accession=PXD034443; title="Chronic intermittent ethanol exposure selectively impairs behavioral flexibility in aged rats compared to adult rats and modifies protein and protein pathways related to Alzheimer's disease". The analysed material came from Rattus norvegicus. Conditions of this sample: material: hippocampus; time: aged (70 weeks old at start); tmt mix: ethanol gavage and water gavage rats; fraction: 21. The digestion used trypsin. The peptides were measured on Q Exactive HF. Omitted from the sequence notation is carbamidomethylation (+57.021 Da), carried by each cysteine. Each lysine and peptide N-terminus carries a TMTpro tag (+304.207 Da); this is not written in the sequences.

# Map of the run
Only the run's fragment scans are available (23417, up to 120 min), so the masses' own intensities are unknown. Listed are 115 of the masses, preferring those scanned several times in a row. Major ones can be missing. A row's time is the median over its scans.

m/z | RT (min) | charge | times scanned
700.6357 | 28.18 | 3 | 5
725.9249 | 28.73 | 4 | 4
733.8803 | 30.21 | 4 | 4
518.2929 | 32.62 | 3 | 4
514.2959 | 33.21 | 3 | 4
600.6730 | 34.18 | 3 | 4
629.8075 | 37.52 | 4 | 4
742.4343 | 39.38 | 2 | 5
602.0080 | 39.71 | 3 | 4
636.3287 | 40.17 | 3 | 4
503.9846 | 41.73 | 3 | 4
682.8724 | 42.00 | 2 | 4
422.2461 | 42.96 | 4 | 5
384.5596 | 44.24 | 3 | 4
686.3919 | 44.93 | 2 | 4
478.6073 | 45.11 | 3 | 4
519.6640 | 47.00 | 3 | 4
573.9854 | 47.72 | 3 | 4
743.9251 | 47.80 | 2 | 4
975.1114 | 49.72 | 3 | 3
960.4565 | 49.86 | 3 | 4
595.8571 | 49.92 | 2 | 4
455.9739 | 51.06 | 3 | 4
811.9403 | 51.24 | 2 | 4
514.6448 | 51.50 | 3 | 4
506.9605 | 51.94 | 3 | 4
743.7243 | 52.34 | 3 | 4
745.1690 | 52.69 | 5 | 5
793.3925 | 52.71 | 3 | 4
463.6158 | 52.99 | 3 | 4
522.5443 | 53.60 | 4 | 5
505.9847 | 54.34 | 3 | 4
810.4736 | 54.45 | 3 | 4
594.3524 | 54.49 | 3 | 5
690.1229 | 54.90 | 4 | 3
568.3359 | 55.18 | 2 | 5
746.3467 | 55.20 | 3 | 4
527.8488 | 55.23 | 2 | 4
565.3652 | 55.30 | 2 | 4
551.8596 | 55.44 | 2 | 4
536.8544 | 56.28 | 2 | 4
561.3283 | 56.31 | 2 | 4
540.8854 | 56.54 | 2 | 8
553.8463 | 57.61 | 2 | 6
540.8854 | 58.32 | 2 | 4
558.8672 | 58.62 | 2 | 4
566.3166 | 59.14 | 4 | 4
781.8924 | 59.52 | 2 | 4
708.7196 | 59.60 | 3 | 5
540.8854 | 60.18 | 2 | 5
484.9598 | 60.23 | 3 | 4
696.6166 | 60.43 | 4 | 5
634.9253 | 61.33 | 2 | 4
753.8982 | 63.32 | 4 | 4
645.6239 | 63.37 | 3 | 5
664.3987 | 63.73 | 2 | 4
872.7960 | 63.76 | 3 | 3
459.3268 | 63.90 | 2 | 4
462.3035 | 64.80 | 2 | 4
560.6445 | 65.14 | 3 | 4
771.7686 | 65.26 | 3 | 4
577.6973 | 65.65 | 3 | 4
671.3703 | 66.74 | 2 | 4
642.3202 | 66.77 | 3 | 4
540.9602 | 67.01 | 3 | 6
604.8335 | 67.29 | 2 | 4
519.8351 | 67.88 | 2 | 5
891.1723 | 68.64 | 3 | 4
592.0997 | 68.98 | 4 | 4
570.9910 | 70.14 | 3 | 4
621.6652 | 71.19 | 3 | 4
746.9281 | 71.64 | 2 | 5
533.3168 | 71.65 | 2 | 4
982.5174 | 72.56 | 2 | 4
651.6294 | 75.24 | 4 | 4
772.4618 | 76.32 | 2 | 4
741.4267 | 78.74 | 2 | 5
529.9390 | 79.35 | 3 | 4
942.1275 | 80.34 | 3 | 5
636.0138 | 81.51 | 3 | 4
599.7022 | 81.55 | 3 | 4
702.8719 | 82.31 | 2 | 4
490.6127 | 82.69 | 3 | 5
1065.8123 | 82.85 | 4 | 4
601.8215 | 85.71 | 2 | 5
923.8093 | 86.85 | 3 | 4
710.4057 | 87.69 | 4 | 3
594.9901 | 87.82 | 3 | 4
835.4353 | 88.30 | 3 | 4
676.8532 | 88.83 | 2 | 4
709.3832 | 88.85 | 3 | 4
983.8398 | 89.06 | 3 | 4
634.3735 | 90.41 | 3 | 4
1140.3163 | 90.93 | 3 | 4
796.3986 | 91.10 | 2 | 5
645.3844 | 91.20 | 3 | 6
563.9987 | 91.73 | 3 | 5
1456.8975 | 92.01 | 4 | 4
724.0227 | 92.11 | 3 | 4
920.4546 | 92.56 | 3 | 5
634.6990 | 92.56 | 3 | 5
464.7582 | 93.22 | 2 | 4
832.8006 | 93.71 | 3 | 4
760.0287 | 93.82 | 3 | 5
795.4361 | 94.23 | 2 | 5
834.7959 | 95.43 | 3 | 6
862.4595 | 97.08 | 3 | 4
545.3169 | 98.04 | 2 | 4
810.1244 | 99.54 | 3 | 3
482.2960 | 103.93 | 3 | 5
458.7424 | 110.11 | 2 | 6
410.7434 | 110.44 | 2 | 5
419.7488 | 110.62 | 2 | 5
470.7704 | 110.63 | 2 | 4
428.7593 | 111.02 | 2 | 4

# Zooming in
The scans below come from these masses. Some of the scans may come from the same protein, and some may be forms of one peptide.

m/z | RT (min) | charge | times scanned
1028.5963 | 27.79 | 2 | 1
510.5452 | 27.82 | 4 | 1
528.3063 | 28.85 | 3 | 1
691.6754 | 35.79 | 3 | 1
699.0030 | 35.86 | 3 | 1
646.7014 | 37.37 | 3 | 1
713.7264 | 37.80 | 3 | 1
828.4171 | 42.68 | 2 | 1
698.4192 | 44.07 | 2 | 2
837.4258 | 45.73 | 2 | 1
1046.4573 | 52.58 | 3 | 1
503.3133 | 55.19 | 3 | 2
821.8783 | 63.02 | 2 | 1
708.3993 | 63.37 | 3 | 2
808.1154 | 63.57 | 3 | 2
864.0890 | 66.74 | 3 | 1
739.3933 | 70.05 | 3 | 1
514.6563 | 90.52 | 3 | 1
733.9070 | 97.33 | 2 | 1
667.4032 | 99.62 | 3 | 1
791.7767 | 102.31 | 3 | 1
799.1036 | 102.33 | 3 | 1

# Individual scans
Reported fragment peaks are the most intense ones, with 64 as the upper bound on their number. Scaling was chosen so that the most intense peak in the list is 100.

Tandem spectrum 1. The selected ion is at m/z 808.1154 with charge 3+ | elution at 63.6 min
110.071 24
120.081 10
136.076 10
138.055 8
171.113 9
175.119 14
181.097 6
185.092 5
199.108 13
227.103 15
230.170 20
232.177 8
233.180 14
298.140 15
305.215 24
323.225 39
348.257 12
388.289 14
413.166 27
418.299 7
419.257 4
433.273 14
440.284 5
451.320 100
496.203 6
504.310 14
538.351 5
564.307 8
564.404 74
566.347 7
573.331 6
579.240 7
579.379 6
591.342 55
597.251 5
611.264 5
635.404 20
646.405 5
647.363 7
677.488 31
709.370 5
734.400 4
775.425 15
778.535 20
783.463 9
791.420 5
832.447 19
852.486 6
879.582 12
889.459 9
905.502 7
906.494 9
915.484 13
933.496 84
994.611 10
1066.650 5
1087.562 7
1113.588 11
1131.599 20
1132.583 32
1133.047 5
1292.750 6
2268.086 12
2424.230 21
Possible sequences:
#1 QASPSGTPTPEADTTLLK (almost certain, 99%)
Source protein: GTP-binding protein REM 2 (Rem2, Q9WTY2)
Peak annotations:
171.113	int(TP-CO)
181.097	int(TP-H2O)
185.092	int(SP)
199.108	int(TP)
227.103	int(PE)
298.140	int(PEA)
305.215	tag ion
413.166	int(PEAD)
433.273	b1
451.320	y1
504.310	b2
564.404	y2
573.331	b3-H2O
591.342	b3
611.264	int(PTPEAD)
677.488	y3
775.425	b5
778.535	y4
832.447	b6
879.582	y5
905.502	a7
915.484	b7-H2O
933.496	b7
994.611	y6
1113.588	b9-H2O
1131.599	b9

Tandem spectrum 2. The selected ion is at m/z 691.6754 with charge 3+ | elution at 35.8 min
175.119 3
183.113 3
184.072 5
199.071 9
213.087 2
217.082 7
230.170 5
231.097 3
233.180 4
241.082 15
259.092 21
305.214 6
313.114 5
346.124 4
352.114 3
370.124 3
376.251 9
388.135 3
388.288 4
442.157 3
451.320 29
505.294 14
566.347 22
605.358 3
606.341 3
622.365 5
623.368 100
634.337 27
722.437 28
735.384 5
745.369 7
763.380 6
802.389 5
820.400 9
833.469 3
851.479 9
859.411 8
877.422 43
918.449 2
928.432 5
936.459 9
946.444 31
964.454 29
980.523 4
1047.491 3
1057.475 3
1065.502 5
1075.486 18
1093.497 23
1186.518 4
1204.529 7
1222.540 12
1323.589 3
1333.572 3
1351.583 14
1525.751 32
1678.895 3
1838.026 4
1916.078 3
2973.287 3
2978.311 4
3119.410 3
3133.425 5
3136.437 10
Possible sequences:
#1 AEEEGGSEEEVGDK (almost certain, 99%)
Source protein: Neurofilament medium polypeptide (Nefm, P12839)
Peak annotations:
199.071	int(SE-H2O)
217.082	int(SE)
231.097	int(EE-CO)
241.082	int(EE-H2O)
259.092	int(EE)
305.214	tag ion
346.124	int(SEE)
370.124	int(EEE-H2O)
376.251	b1
388.135	int(EEE)
451.320	y1
505.294	b2
566.347	y2
605.358	y3-H2O
606.341	a3
623.368	y3
634.337	b3
722.437	y4
735.384	a4
745.369	b4-H2O
763.380	b4
802.389	b5-H2O
820.400	b5
833.469	y5-H2O
851.479	y5
859.411	b6-H2O
877.422	b6
936.459	a7
946.444	b7-H2O
964.454	b7
980.523	y6
1065.502	a8
1075.486	b8-H2O
1093.497	b8
1204.529	b9-H2O
1222.540	b9
1323.589	a10
1333.572	b10-H2O
1351.583	b10

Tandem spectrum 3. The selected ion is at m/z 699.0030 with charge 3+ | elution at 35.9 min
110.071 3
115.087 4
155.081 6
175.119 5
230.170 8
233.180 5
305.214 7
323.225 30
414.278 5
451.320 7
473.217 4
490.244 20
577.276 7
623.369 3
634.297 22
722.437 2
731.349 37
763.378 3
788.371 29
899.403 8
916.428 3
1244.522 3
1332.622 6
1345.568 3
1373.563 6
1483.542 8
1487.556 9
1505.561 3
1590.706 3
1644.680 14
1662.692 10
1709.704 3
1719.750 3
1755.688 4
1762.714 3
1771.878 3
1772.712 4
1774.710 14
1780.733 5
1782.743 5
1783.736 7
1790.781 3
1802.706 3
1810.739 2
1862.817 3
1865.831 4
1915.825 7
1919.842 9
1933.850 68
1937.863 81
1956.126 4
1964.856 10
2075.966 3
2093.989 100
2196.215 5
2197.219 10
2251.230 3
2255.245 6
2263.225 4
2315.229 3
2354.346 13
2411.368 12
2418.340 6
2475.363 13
Possible sequences:
#1 AEEEGGSEEEVGDK and a sodium ion in place of a proton (+21.982 Da), position not fixed by the fragments (about even, 40%)
Source protein: Neurofilament medium polypeptide (Nefm, P12839), if the peptide is right
Peak annotations:
305.214	tag ion
451.320	y1
623.369	y3
722.437	y4
763.378	b4
1244.522	b9
1332.622	y10
1345.568	a10
1373.563	b10
1590.706	y12
1644.680	b13
1719.750	y13

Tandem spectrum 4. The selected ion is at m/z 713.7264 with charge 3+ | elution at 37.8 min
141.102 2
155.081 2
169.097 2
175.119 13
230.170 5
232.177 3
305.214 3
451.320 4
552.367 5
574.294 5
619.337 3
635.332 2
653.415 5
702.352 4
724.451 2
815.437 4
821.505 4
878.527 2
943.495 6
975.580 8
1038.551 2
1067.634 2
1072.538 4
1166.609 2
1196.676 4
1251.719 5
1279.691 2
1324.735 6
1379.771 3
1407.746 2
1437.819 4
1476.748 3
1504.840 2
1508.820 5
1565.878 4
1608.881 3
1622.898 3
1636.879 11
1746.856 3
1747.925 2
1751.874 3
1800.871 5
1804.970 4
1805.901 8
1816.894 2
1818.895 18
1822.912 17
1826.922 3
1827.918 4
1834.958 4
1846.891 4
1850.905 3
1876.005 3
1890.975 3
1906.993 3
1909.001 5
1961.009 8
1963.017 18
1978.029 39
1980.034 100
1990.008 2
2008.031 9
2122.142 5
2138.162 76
Possible sequences:
#1 SNEKEQLQGLNDR (highly likely, 90%)
Source protein: Neurofilament medium polypeptide (Nefm, P12839)
Peak annotations:
175.119	y1
305.214	tag ion
574.294	y5
635.332	b3
702.352	y6
815.437	y7
943.495	y8
1067.634	b4
1072.538	y9
1196.676	b5
1324.735	b6
1437.819	b7
1504.840	y10
1565.878	b8
1622.898	b9
1747.925	y12

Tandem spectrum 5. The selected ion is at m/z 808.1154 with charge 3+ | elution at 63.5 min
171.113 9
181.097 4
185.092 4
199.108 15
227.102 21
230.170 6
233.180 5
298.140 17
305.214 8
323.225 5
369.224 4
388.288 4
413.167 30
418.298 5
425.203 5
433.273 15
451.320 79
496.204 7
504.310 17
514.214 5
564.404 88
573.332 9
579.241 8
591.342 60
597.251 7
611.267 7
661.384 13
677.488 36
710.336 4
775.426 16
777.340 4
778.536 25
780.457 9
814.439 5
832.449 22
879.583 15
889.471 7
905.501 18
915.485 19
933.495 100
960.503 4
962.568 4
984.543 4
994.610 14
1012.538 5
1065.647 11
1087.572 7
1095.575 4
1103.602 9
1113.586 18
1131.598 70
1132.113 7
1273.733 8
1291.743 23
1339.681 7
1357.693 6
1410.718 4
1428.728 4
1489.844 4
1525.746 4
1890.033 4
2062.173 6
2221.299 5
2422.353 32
The same precursor as scan 1 and at about the same time. The peaks in common include scan 1's b7, b9, y1, y2, y3, y4, y5 and y6.
Possible sequences:
#1 QASPSGTPTPEADTTLLK (almost certain, 99%)
Source protein: GTP-binding protein REM 2 (Rem2, Q9WTY2)
Peak annotations:
171.113	int(TP-CO)
181.097	int(TP-H2O)
185.092	int(SP)
199.108	int(TP)
227.102	int(PE)
298.140	int(PEA)
305.214	tag ion
413.167	int(PEAD)
425.203	int(PTPE)
433.273	b1
451.320	y1
504.310	b2
514.214	int(PEADT)
564.404	y2
573.332	b3-H2O
591.342	b3
611.267	int(PTPEAD)
677.488	y3
775.426	b5
778.536	y4
814.439	b6-H2O
832.449	b6
879.583	y5
905.501	a7
915.485	b7-H2O
933.495	b7
994.610	y6
1012.538	b8-H2O
1065.647	y7
1103.602	a9
1113.586	b9-H2O
1131.598	b9
1273.733	y9-H2O
1291.743	y9
1339.681	b11-H2O
1357.693	b11
1410.718	b12-H2O
1428.728	b12
1489.844	y11
1525.746	b13-H2O

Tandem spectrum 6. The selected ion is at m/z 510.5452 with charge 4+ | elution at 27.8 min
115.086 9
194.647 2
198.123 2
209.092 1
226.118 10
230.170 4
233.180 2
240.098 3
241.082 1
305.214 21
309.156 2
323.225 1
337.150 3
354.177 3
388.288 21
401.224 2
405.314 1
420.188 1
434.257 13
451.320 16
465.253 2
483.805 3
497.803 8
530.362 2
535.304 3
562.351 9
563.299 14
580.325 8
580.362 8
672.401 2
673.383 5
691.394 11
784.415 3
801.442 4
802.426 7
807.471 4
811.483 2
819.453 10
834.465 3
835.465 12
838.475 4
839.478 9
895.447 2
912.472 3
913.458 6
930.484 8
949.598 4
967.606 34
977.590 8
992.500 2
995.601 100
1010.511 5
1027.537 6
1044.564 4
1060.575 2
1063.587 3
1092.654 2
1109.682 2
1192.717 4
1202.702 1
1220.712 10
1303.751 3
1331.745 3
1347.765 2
Possible sequences:
#1 EEKPQQQ(-nh3)EK (about even, 60%)
#2 EEKPQQ(-nh3)QEK (less likely, 15%)
Localization is not certain.
Source protein: Neurofilament medium polypeptide (Nefm, P12839), if the peptide is right
Peak annotations under the best match:
198.123	int(PQ-CO)
226.118	int(PQ)
240.098	int(QQ(-nh3))
241.082	int(Q(-nh3)E)
305.214	tag ion
354.177	int(PQQ)
401.224	y4-H2O 2+
434.257	b1
451.320	y1
465.253	y5-H2O 2+
530.362	int(KP)
535.304	a2
562.351	y2-H2O
563.299	b2
580.362	y2
673.383	y3-H2O
691.394	y3
801.442	y4-H2O
802.426	y4-NH3
819.453	y4
930.484	y5-NH3
967.606	a3
977.590	b3-H2O
995.601	b3
1027.537	y6-NH3
1044.564	y6
1092.654	b4
1192.717	a5
1202.702	b5-H2O
1220.712	b5
1331.745	b6-NH3

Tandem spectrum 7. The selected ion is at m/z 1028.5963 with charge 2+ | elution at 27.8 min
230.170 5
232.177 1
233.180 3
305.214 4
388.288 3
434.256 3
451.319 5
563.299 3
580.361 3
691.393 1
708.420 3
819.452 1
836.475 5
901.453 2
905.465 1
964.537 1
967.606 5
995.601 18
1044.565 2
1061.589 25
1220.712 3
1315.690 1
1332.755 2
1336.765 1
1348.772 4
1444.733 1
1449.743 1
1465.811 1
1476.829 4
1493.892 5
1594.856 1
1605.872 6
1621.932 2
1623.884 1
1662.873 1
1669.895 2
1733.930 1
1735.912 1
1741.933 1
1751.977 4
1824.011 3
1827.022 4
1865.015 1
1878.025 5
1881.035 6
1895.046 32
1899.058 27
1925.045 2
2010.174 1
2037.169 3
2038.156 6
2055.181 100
Possible sequences:
#1 EEKPQQQEK (almost certain, 99%)
Source protein: Neurofilament medium polypeptide (Nefm, P12839)
Peak annotations:
305.214	tag ion
434.256	b1
451.319	y1
563.299	b2
580.361	y2
691.393	y3-NH3
708.420	y3
819.452	y4-NH3
836.475	y4
964.537	y5
967.606	a3
995.601	b3
1044.565	y6-NH3
1061.589	y6
1220.712	b5
1348.772	b6
1476.829	b7
1493.892	y7
1605.872	b8

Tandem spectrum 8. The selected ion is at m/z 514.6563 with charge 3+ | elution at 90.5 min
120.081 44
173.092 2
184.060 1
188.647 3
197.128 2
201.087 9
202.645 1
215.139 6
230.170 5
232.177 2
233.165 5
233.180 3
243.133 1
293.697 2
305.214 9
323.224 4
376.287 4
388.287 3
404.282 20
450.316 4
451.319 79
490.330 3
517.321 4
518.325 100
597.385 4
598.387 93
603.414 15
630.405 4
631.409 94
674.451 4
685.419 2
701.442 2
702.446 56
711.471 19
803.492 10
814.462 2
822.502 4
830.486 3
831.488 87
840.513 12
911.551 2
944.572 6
Possible sequences:
#1 VNLAELFK (almost certain, 99%)
Source protein: Peroxiredoxin-5, mitochondrial (Prdx5, Q9R063)
Peak annotations:
120.081	imm F
173.092	int(AE-CO)
201.087	int(AE)
215.139	int(EL-CO)
243.133	int(EL)
305.214	tag ion
376.287	a1
404.282	b1
451.319	y1
490.330	a2
518.325	b2
598.387	y2
603.414	a3
631.409	b3
674.451	a4
685.419	b4-NH3
702.446	b4
711.471	y3
803.492	a5
814.462	b5-NH3
822.502	y4-H2O
831.488	b5
840.513	y4
911.551	y5
944.572	b6

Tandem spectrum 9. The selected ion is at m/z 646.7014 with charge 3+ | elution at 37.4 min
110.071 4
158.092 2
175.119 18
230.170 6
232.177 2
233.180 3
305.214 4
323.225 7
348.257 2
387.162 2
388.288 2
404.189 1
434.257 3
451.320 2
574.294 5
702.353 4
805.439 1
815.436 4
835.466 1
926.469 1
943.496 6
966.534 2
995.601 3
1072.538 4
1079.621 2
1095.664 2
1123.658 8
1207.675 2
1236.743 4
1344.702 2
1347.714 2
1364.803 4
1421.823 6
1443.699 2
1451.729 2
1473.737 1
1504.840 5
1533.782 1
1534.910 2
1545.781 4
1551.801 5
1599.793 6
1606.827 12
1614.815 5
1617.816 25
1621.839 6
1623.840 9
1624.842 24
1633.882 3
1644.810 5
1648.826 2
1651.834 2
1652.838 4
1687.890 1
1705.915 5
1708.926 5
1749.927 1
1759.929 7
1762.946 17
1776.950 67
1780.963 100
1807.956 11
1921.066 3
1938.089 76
Against scan 4, the neutral mass is about 201.07 Da lighter. Recurring here: scan 4's y1, y5, y6, y7, y8, y9 and y10. Moved by the same mass: scan 4's b3 to 434.257 (b1 here), b5 to 995.601 (b3 here), b6 to 1123.658 (b4 here), b7 to 1236.743 (b5 here), b8 to 1364.803 (b6 here).
Possible sequences:
#1 EKEQLQGLNDR (highly likely, 90%)
Source protein: Neurofilament medium polypeptide (Nefm, P12839) (or a close relative)
Peak annotations:
158.092	y1-NH3
175.119	y1
305.214	tag ion
387.162	y3-NH3
404.189	y3
434.257	b1
574.294	y5
702.353	y6
815.436	y7
926.469	y8-NH3
943.496	y8
995.601	b3
1072.538	y9
1095.664	a4
1123.658	b4
1236.743	b5
1364.803	b6
1421.823	b7
1504.840	y10
1534.910	b8
1938.089	precursor

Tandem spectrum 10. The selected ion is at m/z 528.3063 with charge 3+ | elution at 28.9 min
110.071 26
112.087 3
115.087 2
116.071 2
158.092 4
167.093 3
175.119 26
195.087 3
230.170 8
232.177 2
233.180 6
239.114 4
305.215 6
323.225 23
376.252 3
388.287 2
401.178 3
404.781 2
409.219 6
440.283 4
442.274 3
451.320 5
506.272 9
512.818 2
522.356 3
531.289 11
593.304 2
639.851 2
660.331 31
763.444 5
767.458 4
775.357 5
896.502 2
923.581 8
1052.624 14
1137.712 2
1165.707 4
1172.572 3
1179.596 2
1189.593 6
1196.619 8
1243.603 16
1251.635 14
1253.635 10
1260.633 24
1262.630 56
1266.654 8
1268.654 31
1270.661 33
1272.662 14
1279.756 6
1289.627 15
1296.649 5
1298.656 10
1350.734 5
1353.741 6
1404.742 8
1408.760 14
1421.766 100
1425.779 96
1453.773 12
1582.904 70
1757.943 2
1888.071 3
Possible sequences:
#1 AKDELNER (highly likely, 90%)
Source protein: Retinaldehyde-binding protein 1 (Rlbp1, A6JC48)
Peak annotations:
112.087	imm R-NH3
158.092	y1-NH3
175.119	y1
305.215	tag ion
376.252	b1
401.178	y3-NH3
404.781	b2 2+
531.289	y4
660.331	y5
775.357	y6
923.581	b3
1052.624	b4
1137.712	a5
1165.707	b5
1279.756	b6
1582.904	precursor

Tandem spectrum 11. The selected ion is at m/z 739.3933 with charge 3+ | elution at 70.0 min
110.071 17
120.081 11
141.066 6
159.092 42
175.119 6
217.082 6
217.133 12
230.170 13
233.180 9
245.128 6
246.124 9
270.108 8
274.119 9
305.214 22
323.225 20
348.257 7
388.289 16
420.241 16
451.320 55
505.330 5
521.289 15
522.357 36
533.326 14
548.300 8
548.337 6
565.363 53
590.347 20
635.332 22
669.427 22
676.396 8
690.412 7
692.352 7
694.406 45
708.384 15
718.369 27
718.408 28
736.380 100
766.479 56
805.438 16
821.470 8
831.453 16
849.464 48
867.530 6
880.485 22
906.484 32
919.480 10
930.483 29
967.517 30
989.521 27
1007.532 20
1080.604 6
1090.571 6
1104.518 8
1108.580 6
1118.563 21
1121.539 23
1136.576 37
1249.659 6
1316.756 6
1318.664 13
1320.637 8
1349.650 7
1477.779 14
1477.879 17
Possible sequences:
#1 DLGQSNSDLDTPFAK (almost certain, 99%)
Source protein: PPFIA binding protein 1 (Ppfibp1, A0A8I6ATF2)
Peak annotations:
120.081	imm F
305.214	tag ion
420.241	b1
451.320	y1
505.330	a2
522.357	y2
533.326	b2
590.347	b3
669.427	y3
690.412	a4
718.408	b4
766.479	y4
805.438	b5
867.530	y5
919.480	b6
1104.518	b8-NH3
1121.539	b8
1349.650	b10

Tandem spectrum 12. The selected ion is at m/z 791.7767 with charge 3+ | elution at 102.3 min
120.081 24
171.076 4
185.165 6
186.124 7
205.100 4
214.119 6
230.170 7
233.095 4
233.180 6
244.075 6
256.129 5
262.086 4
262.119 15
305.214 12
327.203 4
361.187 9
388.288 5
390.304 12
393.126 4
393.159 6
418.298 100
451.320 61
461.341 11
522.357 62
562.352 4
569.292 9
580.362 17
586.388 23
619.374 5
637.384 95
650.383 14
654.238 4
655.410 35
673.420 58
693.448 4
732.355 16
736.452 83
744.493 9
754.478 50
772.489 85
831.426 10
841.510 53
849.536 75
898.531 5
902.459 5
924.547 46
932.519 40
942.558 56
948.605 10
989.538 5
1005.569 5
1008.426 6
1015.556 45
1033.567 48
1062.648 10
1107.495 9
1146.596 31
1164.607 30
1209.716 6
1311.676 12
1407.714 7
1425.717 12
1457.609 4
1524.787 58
Possible sequences:
#1 IPASVCTMFNVLVDAK (almost certain, 99%)
Source protein: Calcium dependent secretion activator 2 (Cadps2, A0A8I6GDI0)
Peak annotations:
120.081	imm F
186.124	int(NV-CO)
205.100	int(TM-CO)
214.119	int(NV)
233.095	int(TM)
244.075	int(CT-H2O)
256.129	int(PAS)
262.086	int(CT)
262.119	int(FN)
305.214	tag ion
327.203	int(NVL)
361.187	int(FNV)
390.304	a1
393.126	int(CTM)
393.159	int(MFN)
418.298	b1
451.320	y1
522.357	y2
586.388	b3
619.374	y3-H2O
637.384	y3
655.410	b4-H2O
673.420	b4
736.452	y4
744.493	a5
754.478	b5-H2O
772.489	b5
849.536	y5
932.519	b6
948.605	y6
1005.569	a7
1015.556	b7-H2O
1033.567	b7
1062.648	y7
1146.596	b8-H2O
1164.607	b8
1209.716	y8
1311.676	b9
1407.714	b10-H2O
1425.717	b10
1524.787	b11

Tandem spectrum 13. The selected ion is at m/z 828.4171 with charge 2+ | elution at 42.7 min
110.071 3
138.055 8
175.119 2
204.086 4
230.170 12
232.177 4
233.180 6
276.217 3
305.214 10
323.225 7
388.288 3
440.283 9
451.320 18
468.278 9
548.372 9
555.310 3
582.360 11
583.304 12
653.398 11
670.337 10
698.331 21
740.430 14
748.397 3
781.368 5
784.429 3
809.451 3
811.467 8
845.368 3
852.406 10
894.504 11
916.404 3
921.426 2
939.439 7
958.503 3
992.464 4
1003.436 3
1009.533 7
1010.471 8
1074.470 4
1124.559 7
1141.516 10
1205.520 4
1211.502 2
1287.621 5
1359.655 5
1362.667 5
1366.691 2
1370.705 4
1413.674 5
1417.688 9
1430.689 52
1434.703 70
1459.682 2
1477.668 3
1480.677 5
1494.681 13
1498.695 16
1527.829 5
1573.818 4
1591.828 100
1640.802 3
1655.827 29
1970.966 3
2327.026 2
Possible sequences:
#1 YDDM(ox)ASAMK (almost certain, 99%)
Source protein: 14-3-3 protein eta (Ywhah, P68511)
Peak annotations:
305.214	tag ion
440.283	a1
451.320	y1
468.278	b1
555.310	a2
582.360	y2
583.304	b2
653.398	y3
670.337	a3
698.331	b3
740.430	y4
781.368	b4-CH4SO
811.467	y5
845.368	b4
852.406	b5-CH4SO
894.504	y6-CH4SO
916.404	b5
939.439	b6-CH4SO
958.503	y6
1003.436	b6
1009.533	y7-CH4SO
1010.471	b7-CH4SO
1074.470	b7
1124.559	y8-CH4SO
1141.516	b8-CH4SO
1205.520	b8
1655.827	precursor

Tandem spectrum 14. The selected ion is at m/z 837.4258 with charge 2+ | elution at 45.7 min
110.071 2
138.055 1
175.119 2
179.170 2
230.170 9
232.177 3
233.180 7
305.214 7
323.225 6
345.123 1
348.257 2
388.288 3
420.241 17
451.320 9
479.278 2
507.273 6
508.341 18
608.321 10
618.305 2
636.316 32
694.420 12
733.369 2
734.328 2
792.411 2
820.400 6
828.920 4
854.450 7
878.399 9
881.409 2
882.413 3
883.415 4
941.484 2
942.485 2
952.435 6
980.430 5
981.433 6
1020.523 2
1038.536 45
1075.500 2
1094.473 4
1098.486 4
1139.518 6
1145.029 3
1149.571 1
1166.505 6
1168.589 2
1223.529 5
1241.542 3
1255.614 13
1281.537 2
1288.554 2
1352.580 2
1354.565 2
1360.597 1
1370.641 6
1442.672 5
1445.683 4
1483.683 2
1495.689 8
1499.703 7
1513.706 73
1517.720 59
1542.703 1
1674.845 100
Possible sequences:
#1 DSEPSCWGK (almost certain, 99%)
Source protein: Plakophilin 4 (Pkp4, F1M2K6)
Peak annotations:
305.214	tag ion
345.123	int(PSC)
420.241	b1
451.320	y1
479.278	a2
507.273	b2
508.341	y2
608.321	a3
618.305	b3-H2O
636.316	b3
694.420	y3
733.369	b4
792.411	a5
820.400	b5
828.920	precursor-NH3 2+
854.450	y4
941.484	y5
952.435	a6
980.430	b6
1020.523	y6-H2O
1038.536	y6
1149.571	y7-H2O
1166.505	b7
1223.529	b8

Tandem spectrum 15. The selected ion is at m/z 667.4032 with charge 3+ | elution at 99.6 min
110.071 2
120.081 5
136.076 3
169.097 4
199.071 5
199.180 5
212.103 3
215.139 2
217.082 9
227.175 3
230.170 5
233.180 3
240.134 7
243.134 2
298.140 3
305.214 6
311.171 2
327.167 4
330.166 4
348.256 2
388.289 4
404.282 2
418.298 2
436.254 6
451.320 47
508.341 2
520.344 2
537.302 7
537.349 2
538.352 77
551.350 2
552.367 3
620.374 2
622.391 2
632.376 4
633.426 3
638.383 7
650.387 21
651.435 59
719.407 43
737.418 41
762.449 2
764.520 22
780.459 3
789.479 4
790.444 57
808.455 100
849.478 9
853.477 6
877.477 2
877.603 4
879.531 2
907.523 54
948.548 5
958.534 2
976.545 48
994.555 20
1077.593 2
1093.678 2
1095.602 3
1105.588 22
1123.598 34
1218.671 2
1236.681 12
Possible sequences:
#1 MTLSAVSELILSK (almost certain, 99%)
Source protein: Calcium dependent secretion activator 2 (Cadps2, A0A8I6GDI0)
Peak annotations:
199.071	int(SE-H2O)
199.180	int(LI-CO)
215.139	int(TL)
217.082	int(SE)
227.175	int(LI)
243.134	int(EL)
305.214	tag ion
330.166	int(SEL)
436.254	b1
451.320	y1
520.344	y2-H2O
537.302	b2
538.352	y2
622.391	a3
632.376	b3-H2O
633.426	y3-H2O
650.387	b3
651.435	y3
719.407	b4-H2O
737.418	b4
764.520	y4
780.459	a5
790.444	b5-H2O
808.455	b5
877.603	y5
879.531	a6
907.523	b6
976.545	b7-H2O
994.555	b7
1093.678	y7
1095.602	a8
1105.588	b8-H2O
1123.598	b8
1218.671	b9-H2O
1236.681	b9

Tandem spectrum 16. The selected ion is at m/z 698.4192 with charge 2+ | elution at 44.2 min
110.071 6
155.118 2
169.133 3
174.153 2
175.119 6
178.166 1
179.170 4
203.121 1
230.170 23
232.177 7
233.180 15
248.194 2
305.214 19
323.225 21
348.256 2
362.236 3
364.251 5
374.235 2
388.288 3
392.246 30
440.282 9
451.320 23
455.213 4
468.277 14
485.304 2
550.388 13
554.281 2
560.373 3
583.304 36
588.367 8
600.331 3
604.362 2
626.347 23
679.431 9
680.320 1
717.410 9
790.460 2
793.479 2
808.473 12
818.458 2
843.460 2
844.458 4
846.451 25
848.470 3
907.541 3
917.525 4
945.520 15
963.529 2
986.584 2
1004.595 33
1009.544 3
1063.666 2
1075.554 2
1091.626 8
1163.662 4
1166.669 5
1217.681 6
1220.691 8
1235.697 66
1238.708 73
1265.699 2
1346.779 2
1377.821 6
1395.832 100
Possible sequences:
#1 SPVEEVK (almost certain, 99%)
Source protein: Neurofilament medium polypeptide (Nefm, P12839) (or a close relative)
Peak annotations:
305.214	tag ion
364.251	a1
392.246	b1
451.320	y1
455.213	int(PVEE)
550.388	y2
554.281	int(PVEEV)
560.373	a3
588.367	b3
679.431	y3
717.410	b4
790.460	y4-H2O
808.473	y4
818.458	a5
846.451	b5
907.541	y5
917.525	a6
945.520	b6
986.584	y6-H2O
1004.595	y6
1395.832	precursor

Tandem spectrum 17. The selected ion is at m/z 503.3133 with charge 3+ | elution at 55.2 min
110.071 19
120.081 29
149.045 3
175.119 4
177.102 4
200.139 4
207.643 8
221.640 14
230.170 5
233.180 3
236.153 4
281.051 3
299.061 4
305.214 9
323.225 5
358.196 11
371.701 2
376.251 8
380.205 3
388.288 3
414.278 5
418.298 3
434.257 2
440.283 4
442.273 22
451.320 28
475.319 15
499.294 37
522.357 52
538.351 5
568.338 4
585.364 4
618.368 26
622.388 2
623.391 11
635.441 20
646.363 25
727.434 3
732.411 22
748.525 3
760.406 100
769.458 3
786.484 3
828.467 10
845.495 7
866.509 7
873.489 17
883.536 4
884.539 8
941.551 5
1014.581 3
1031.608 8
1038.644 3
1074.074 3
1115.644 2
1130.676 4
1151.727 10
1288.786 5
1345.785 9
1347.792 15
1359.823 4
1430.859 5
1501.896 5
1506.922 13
Possible sequences:
#1 HGFNLLAK (almost certain, 99%)
Source protein: Epidermal growth factor receptor kinase substrate 8 (Eps8, F1M3L7)
Peak annotations:
110.071	imm H
120.081	imm F
221.640	b1 2+
305.214	tag ion
371.701	b4-H2O 2+
414.278	a1
442.273	b1
451.320	y1
499.294	b2
522.357	y2
618.368	a3
635.441	y3
646.363	b3
732.411	a4
748.525	y4
760.406	b4
845.495	a5
873.489	b5

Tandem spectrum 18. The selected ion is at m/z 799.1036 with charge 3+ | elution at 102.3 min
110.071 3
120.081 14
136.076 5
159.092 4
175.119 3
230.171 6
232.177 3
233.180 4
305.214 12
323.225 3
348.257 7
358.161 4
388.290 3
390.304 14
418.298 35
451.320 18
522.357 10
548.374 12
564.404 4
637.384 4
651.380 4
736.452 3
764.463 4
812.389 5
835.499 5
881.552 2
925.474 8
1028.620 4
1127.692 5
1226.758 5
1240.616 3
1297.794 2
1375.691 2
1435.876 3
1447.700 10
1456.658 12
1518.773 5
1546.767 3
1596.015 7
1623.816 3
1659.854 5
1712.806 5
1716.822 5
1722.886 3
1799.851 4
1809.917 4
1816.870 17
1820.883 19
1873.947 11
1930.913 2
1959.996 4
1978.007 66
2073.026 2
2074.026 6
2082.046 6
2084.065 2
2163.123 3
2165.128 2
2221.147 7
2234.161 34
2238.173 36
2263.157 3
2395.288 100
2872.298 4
Possible sequences: unidentified

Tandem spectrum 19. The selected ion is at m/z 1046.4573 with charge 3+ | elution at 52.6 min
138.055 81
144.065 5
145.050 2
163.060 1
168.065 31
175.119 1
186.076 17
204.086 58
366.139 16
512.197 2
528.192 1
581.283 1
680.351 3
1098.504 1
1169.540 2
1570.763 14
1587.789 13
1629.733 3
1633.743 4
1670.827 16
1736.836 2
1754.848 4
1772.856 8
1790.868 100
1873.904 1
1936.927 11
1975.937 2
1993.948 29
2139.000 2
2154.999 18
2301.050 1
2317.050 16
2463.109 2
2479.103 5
Possible sequences:
#1 NATGMEVGWYR with an N-glycan of about 1550 Da, composition not settled (highly likely, 90%)
Source protein: Myelin-oligodendrocyte glycoprotein (Mog, Q63345)
Peak annotations:
138.055	HexNAc fragment oxonium
144.065	HexNAc fragment oxonium
168.065	HexNAc-2H2O oxonium
175.119	y1
186.076	HexNAc-H2O oxonium
204.086	HexNAc oxonium
366.139	HexHexNAc oxonium
512.197	HexHexNAcFuc oxonium
528.192	Hex2HexNAc oxonium
581.283	y4
680.351	y5
1098.504	y9
1169.540	y10
1587.789	Y0
1790.868	Y1
1936.927	Y1+Fuc
1993.948	Y2

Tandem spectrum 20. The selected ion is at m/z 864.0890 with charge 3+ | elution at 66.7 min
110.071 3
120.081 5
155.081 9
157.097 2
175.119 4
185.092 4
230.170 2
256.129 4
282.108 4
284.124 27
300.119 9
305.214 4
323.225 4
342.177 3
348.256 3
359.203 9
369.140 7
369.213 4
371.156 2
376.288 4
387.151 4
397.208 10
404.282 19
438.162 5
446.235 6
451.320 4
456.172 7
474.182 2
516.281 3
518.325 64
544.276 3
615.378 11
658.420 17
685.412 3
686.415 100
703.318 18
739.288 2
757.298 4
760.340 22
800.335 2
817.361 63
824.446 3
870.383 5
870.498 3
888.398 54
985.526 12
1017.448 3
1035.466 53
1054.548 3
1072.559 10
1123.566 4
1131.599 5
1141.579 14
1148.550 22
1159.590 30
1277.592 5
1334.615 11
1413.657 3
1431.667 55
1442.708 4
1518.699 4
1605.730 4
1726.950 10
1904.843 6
Possible sequences:
#1 VNPAPSDSSPGELFAGGPCSPSR (almost certain, 99%)
Source protein: PH domain leucine-rich repeat protein phosphatase 1 (Phlpp1, Q9WTR8)
Peak annotations:
120.081	imm F
155.081	int(PG)
157.097	int(PS-CO)
175.119	y1
185.092	int(PS)
256.129	int(APS)
282.108	int(PSD-H2O)
284.124	int(PGE)
300.119	int(PSD)
305.214	tag ion
342.177	y3-NH3
359.203	y3
371.156	int(APSD)
376.288	a1
387.151	int(PSDS)
397.208	int(PGEL)
404.282	b1
446.235	y4
474.182	int(PSDSS)
518.325	b2
544.276	int(PGELF)
615.378	b3
658.420	a4
686.415	b4
703.318	y6
760.340	y7
800.335	y8-NH3
817.361	y8
870.383	y9-H2O
870.498	b6
888.398	y9
985.526	b7
1017.448	y10-H2O
1035.466	y10
1054.548	b8-H2O
1072.559	b8
1131.599	a9
1141.579	b9-H2O
1148.550	y11
1159.590	b9
1277.592	y12
1334.615	y13
1413.657	y14-H2O
1431.667	y14
1442.708	b12
1518.699	y15
1605.730	y16
1904.843	y19

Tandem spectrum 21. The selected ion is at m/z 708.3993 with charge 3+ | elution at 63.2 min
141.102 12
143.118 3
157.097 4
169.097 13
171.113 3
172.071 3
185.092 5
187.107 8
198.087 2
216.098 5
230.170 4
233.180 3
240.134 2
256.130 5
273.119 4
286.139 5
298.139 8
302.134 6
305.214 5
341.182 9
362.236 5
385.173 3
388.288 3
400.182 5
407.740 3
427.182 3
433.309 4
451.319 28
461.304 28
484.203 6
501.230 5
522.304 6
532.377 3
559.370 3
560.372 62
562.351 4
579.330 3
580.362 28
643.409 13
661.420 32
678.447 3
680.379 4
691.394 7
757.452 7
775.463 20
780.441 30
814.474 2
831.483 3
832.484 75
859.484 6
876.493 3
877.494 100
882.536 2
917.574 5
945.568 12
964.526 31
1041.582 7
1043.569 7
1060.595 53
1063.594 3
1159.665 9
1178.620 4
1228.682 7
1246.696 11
Possible sequences:
#1 GVVTNGLDVSPAEEK (almost certain, 99%)
Source protein: Neurofilament medium polypeptide (Nefm, P12839)
Peak annotations:
141.102	int(PA-CO)
143.118	int(GL-CO)
157.097	int(SP-CO)
169.097	int(PA)
171.113	int(GL)
172.071	int(NG)
185.092	int(SP)
187.107	int(VS)
198.087	int(TN-H2O)
216.098	int(TN)
256.130	int(SPA)
273.119	int(TNG)
286.139	int(GLD)
298.139	int(PAE)
302.134	int(DVS)
305.214	tag ion
362.236	b1
385.173	int(SPAE)
400.182	int(NGLD)
427.182	int(PAEE)
433.309	a2
451.319	y1
461.304	b2
532.377	a3
560.372	b3
562.351	y2-H2O
580.362	y2
643.409	b4-H2O
661.420	b4
691.394	y3-H2O
757.452	b5-H2O
775.463	b5
780.441	y4
814.474	b6-H2O
832.484	b6
859.484	y5-H2O
877.494	y5
917.574	a7
945.568	b7
964.526	y6
1043.569	b8-NH3
1060.595	b8
1063.594	y7
1159.665	b9
1178.620	y8
1228.682	b10-H2O
1246.696	b10

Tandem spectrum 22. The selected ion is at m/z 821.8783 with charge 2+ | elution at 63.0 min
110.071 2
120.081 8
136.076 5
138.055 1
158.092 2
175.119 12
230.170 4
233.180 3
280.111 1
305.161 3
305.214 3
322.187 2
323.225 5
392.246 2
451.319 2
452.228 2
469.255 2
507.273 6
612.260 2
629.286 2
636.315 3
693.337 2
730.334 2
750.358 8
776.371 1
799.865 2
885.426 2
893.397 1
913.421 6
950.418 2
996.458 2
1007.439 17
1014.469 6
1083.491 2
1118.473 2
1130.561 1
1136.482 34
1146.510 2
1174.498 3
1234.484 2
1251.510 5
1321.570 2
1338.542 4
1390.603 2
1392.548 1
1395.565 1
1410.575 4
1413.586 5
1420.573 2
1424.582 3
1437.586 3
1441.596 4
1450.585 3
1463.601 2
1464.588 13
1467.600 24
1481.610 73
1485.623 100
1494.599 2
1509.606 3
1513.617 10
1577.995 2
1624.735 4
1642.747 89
Possible sequences:
#1 SDEGGYTCFFR (almost certain, 99%)
Source protein: Myelin-oligodendrocyte glycoprotein (Mog, Q63345)
Peak annotations:
120.081	imm F
136.076	imm Y
158.092	y1-NH3
175.119	y1
305.161	y2-NH3
305.214	tag ion
322.187	y2
392.246	b1
452.228	y3-NH3
469.255	y3
507.273	b2
612.260	y4-NH3
629.286	y4
636.315	b3
693.337	b4
730.334	y5
750.358	b5
885.426	a6
893.397	y6
913.421	b6
950.418	y7
996.458	b7-H2O
1007.439	y8
1014.469	b7
1118.473	y9-H2O
1136.482	y9
1146.510	a8
1174.498	b8
1234.484	y10-NH3
1251.510	y10
1321.570	b9
1642.747	precursor

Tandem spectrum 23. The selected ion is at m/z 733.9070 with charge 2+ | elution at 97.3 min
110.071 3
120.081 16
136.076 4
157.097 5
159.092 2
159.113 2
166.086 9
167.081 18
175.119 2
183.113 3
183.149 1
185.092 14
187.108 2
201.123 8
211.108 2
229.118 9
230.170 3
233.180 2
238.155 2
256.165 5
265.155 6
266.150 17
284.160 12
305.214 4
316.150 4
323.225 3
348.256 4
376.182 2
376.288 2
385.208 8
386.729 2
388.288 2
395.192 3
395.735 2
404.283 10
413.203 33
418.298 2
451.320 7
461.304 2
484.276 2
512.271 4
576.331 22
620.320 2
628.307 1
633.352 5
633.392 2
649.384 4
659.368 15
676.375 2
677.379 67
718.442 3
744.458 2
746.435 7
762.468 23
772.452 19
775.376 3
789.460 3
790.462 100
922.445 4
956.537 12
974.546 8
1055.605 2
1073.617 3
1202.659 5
Possible sequences:
#1 VGDTIPSVEVF (almost certain, 99%)
Source protein: Peroxiredoxin-5, mitochondrial (Prdx5, Q9R063)
Peak annotations:
120.081	imm F
157.097	int(PS-CO)
159.113	int(SV-CO)
166.086	y1
167.081	int(PS-H2O)
185.092	int(PS)
187.108	int(SV)
201.123	int(VE-CO)
211.108	int(VE-H2O)
229.118	int(VE)
265.155	y2
266.150	int(PSV-H2O)
284.160	int(PSV)
305.214	tag ion
316.150	int(SVE)
376.182	y3-H2O
376.288	a1
404.283	b1
413.203	int(PSVE)
461.304	b2
512.271	int(PSVEV)
576.331	b3
649.384	a4
659.368	b4-H2O
677.379	b4
762.468	a5
772.452	b5-H2O
790.462	b5
956.537	b7-H2O
974.546	b7
1055.605	b8-H2O
1073.617	b8
1202.659	b9

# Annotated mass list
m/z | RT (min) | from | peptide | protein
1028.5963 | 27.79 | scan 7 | EEKPQQQEK | Nefm
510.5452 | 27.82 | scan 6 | EEKPQQQ(-nh3)EK (uncertain) | Nefm, if the peptide is right
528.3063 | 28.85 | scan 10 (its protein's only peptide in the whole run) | AKDELNER | Rlbp1 (rests on one peptide)
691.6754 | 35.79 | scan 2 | AEEEGGSEEEVGDK | Nefm
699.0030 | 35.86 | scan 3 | AEEEGGSEEEVGDK with a sodium ion in place of a proton (+21.982 Da); the site is not settled (only a guess) | Nefm, if the peptide is right
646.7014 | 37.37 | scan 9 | EKEQLQGLNDR | Nefm (or a close relative)
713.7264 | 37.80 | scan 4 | SNEKEQLQGLNDR | Nefm
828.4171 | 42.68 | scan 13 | YDDM(ox)ASAMK | Ywhah
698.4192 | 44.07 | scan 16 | SPVEEVK | Nefm (or a close relative)
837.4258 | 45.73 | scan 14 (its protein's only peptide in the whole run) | DSEPSCWGK | Pkp4 (rests on one peptide)
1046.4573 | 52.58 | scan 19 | NATGMEVGWYR carrying about 1550 Da of N-glycan of unsettled composition | Mog
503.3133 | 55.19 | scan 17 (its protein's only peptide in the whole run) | HGFNLLAK | Eps8 (rests on one peptide)
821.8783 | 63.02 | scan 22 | SDEGGYTCFFR | Mog
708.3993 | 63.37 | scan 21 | GVVTNGLDVSPAEEK | Nefm
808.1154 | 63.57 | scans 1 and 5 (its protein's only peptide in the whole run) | QASPSGTPTPEADTTLLK | Rem2 (rests on one peptide)
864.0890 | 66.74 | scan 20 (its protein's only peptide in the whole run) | VNPAPSDSSPGELFAGGPCSPSR | Phlpp1 (rests on one peptide)
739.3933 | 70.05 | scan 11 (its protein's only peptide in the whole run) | DLGQSNSDLDTPFAK | Ppfibp1 (rests on one peptide)
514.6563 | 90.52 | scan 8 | VNLAELFK | Prdx5
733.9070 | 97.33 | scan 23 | VGDTIPSVEVF | Prdx5
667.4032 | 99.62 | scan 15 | MTLSAVSELILSK | Cadps2
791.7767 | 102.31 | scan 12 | IPASVCTMFNVLVDAK | Cadps2
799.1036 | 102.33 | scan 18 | no label | -

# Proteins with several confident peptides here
- Scans 2, 4, 7, 9, 16 and 21: 6 peptides of Neurofilament medium polypeptide (Nefm, P12839). These scans cover residues 98-110, 609-615, 694-702, 707-720 and 758-772 of its 846 residues. 2 of the peptides could also come from a close relative. Scans 3 and 6 may belong here too.
- Scans 8 and 23: 2 peptides of Peroxiredoxin-5, mitochondrial (Prdx5, Q9R063). These scans cover residues 57-67 and 75-82 of its 213 residues.
- Scans 12 and 15: 2 peptides of Calcium dependent secretion activator 2 (Cadps2, A0A8I6GDI0). These scans cover residues 227-239 and 1086-1101 of its 1307 residues.
- Scans 19 and 22: 2 peptides of Myelin-oligodendrocyte glycoprotein (Mog, Q63345). These scans cover residues 58-68 and 118-128 of its 245 residues.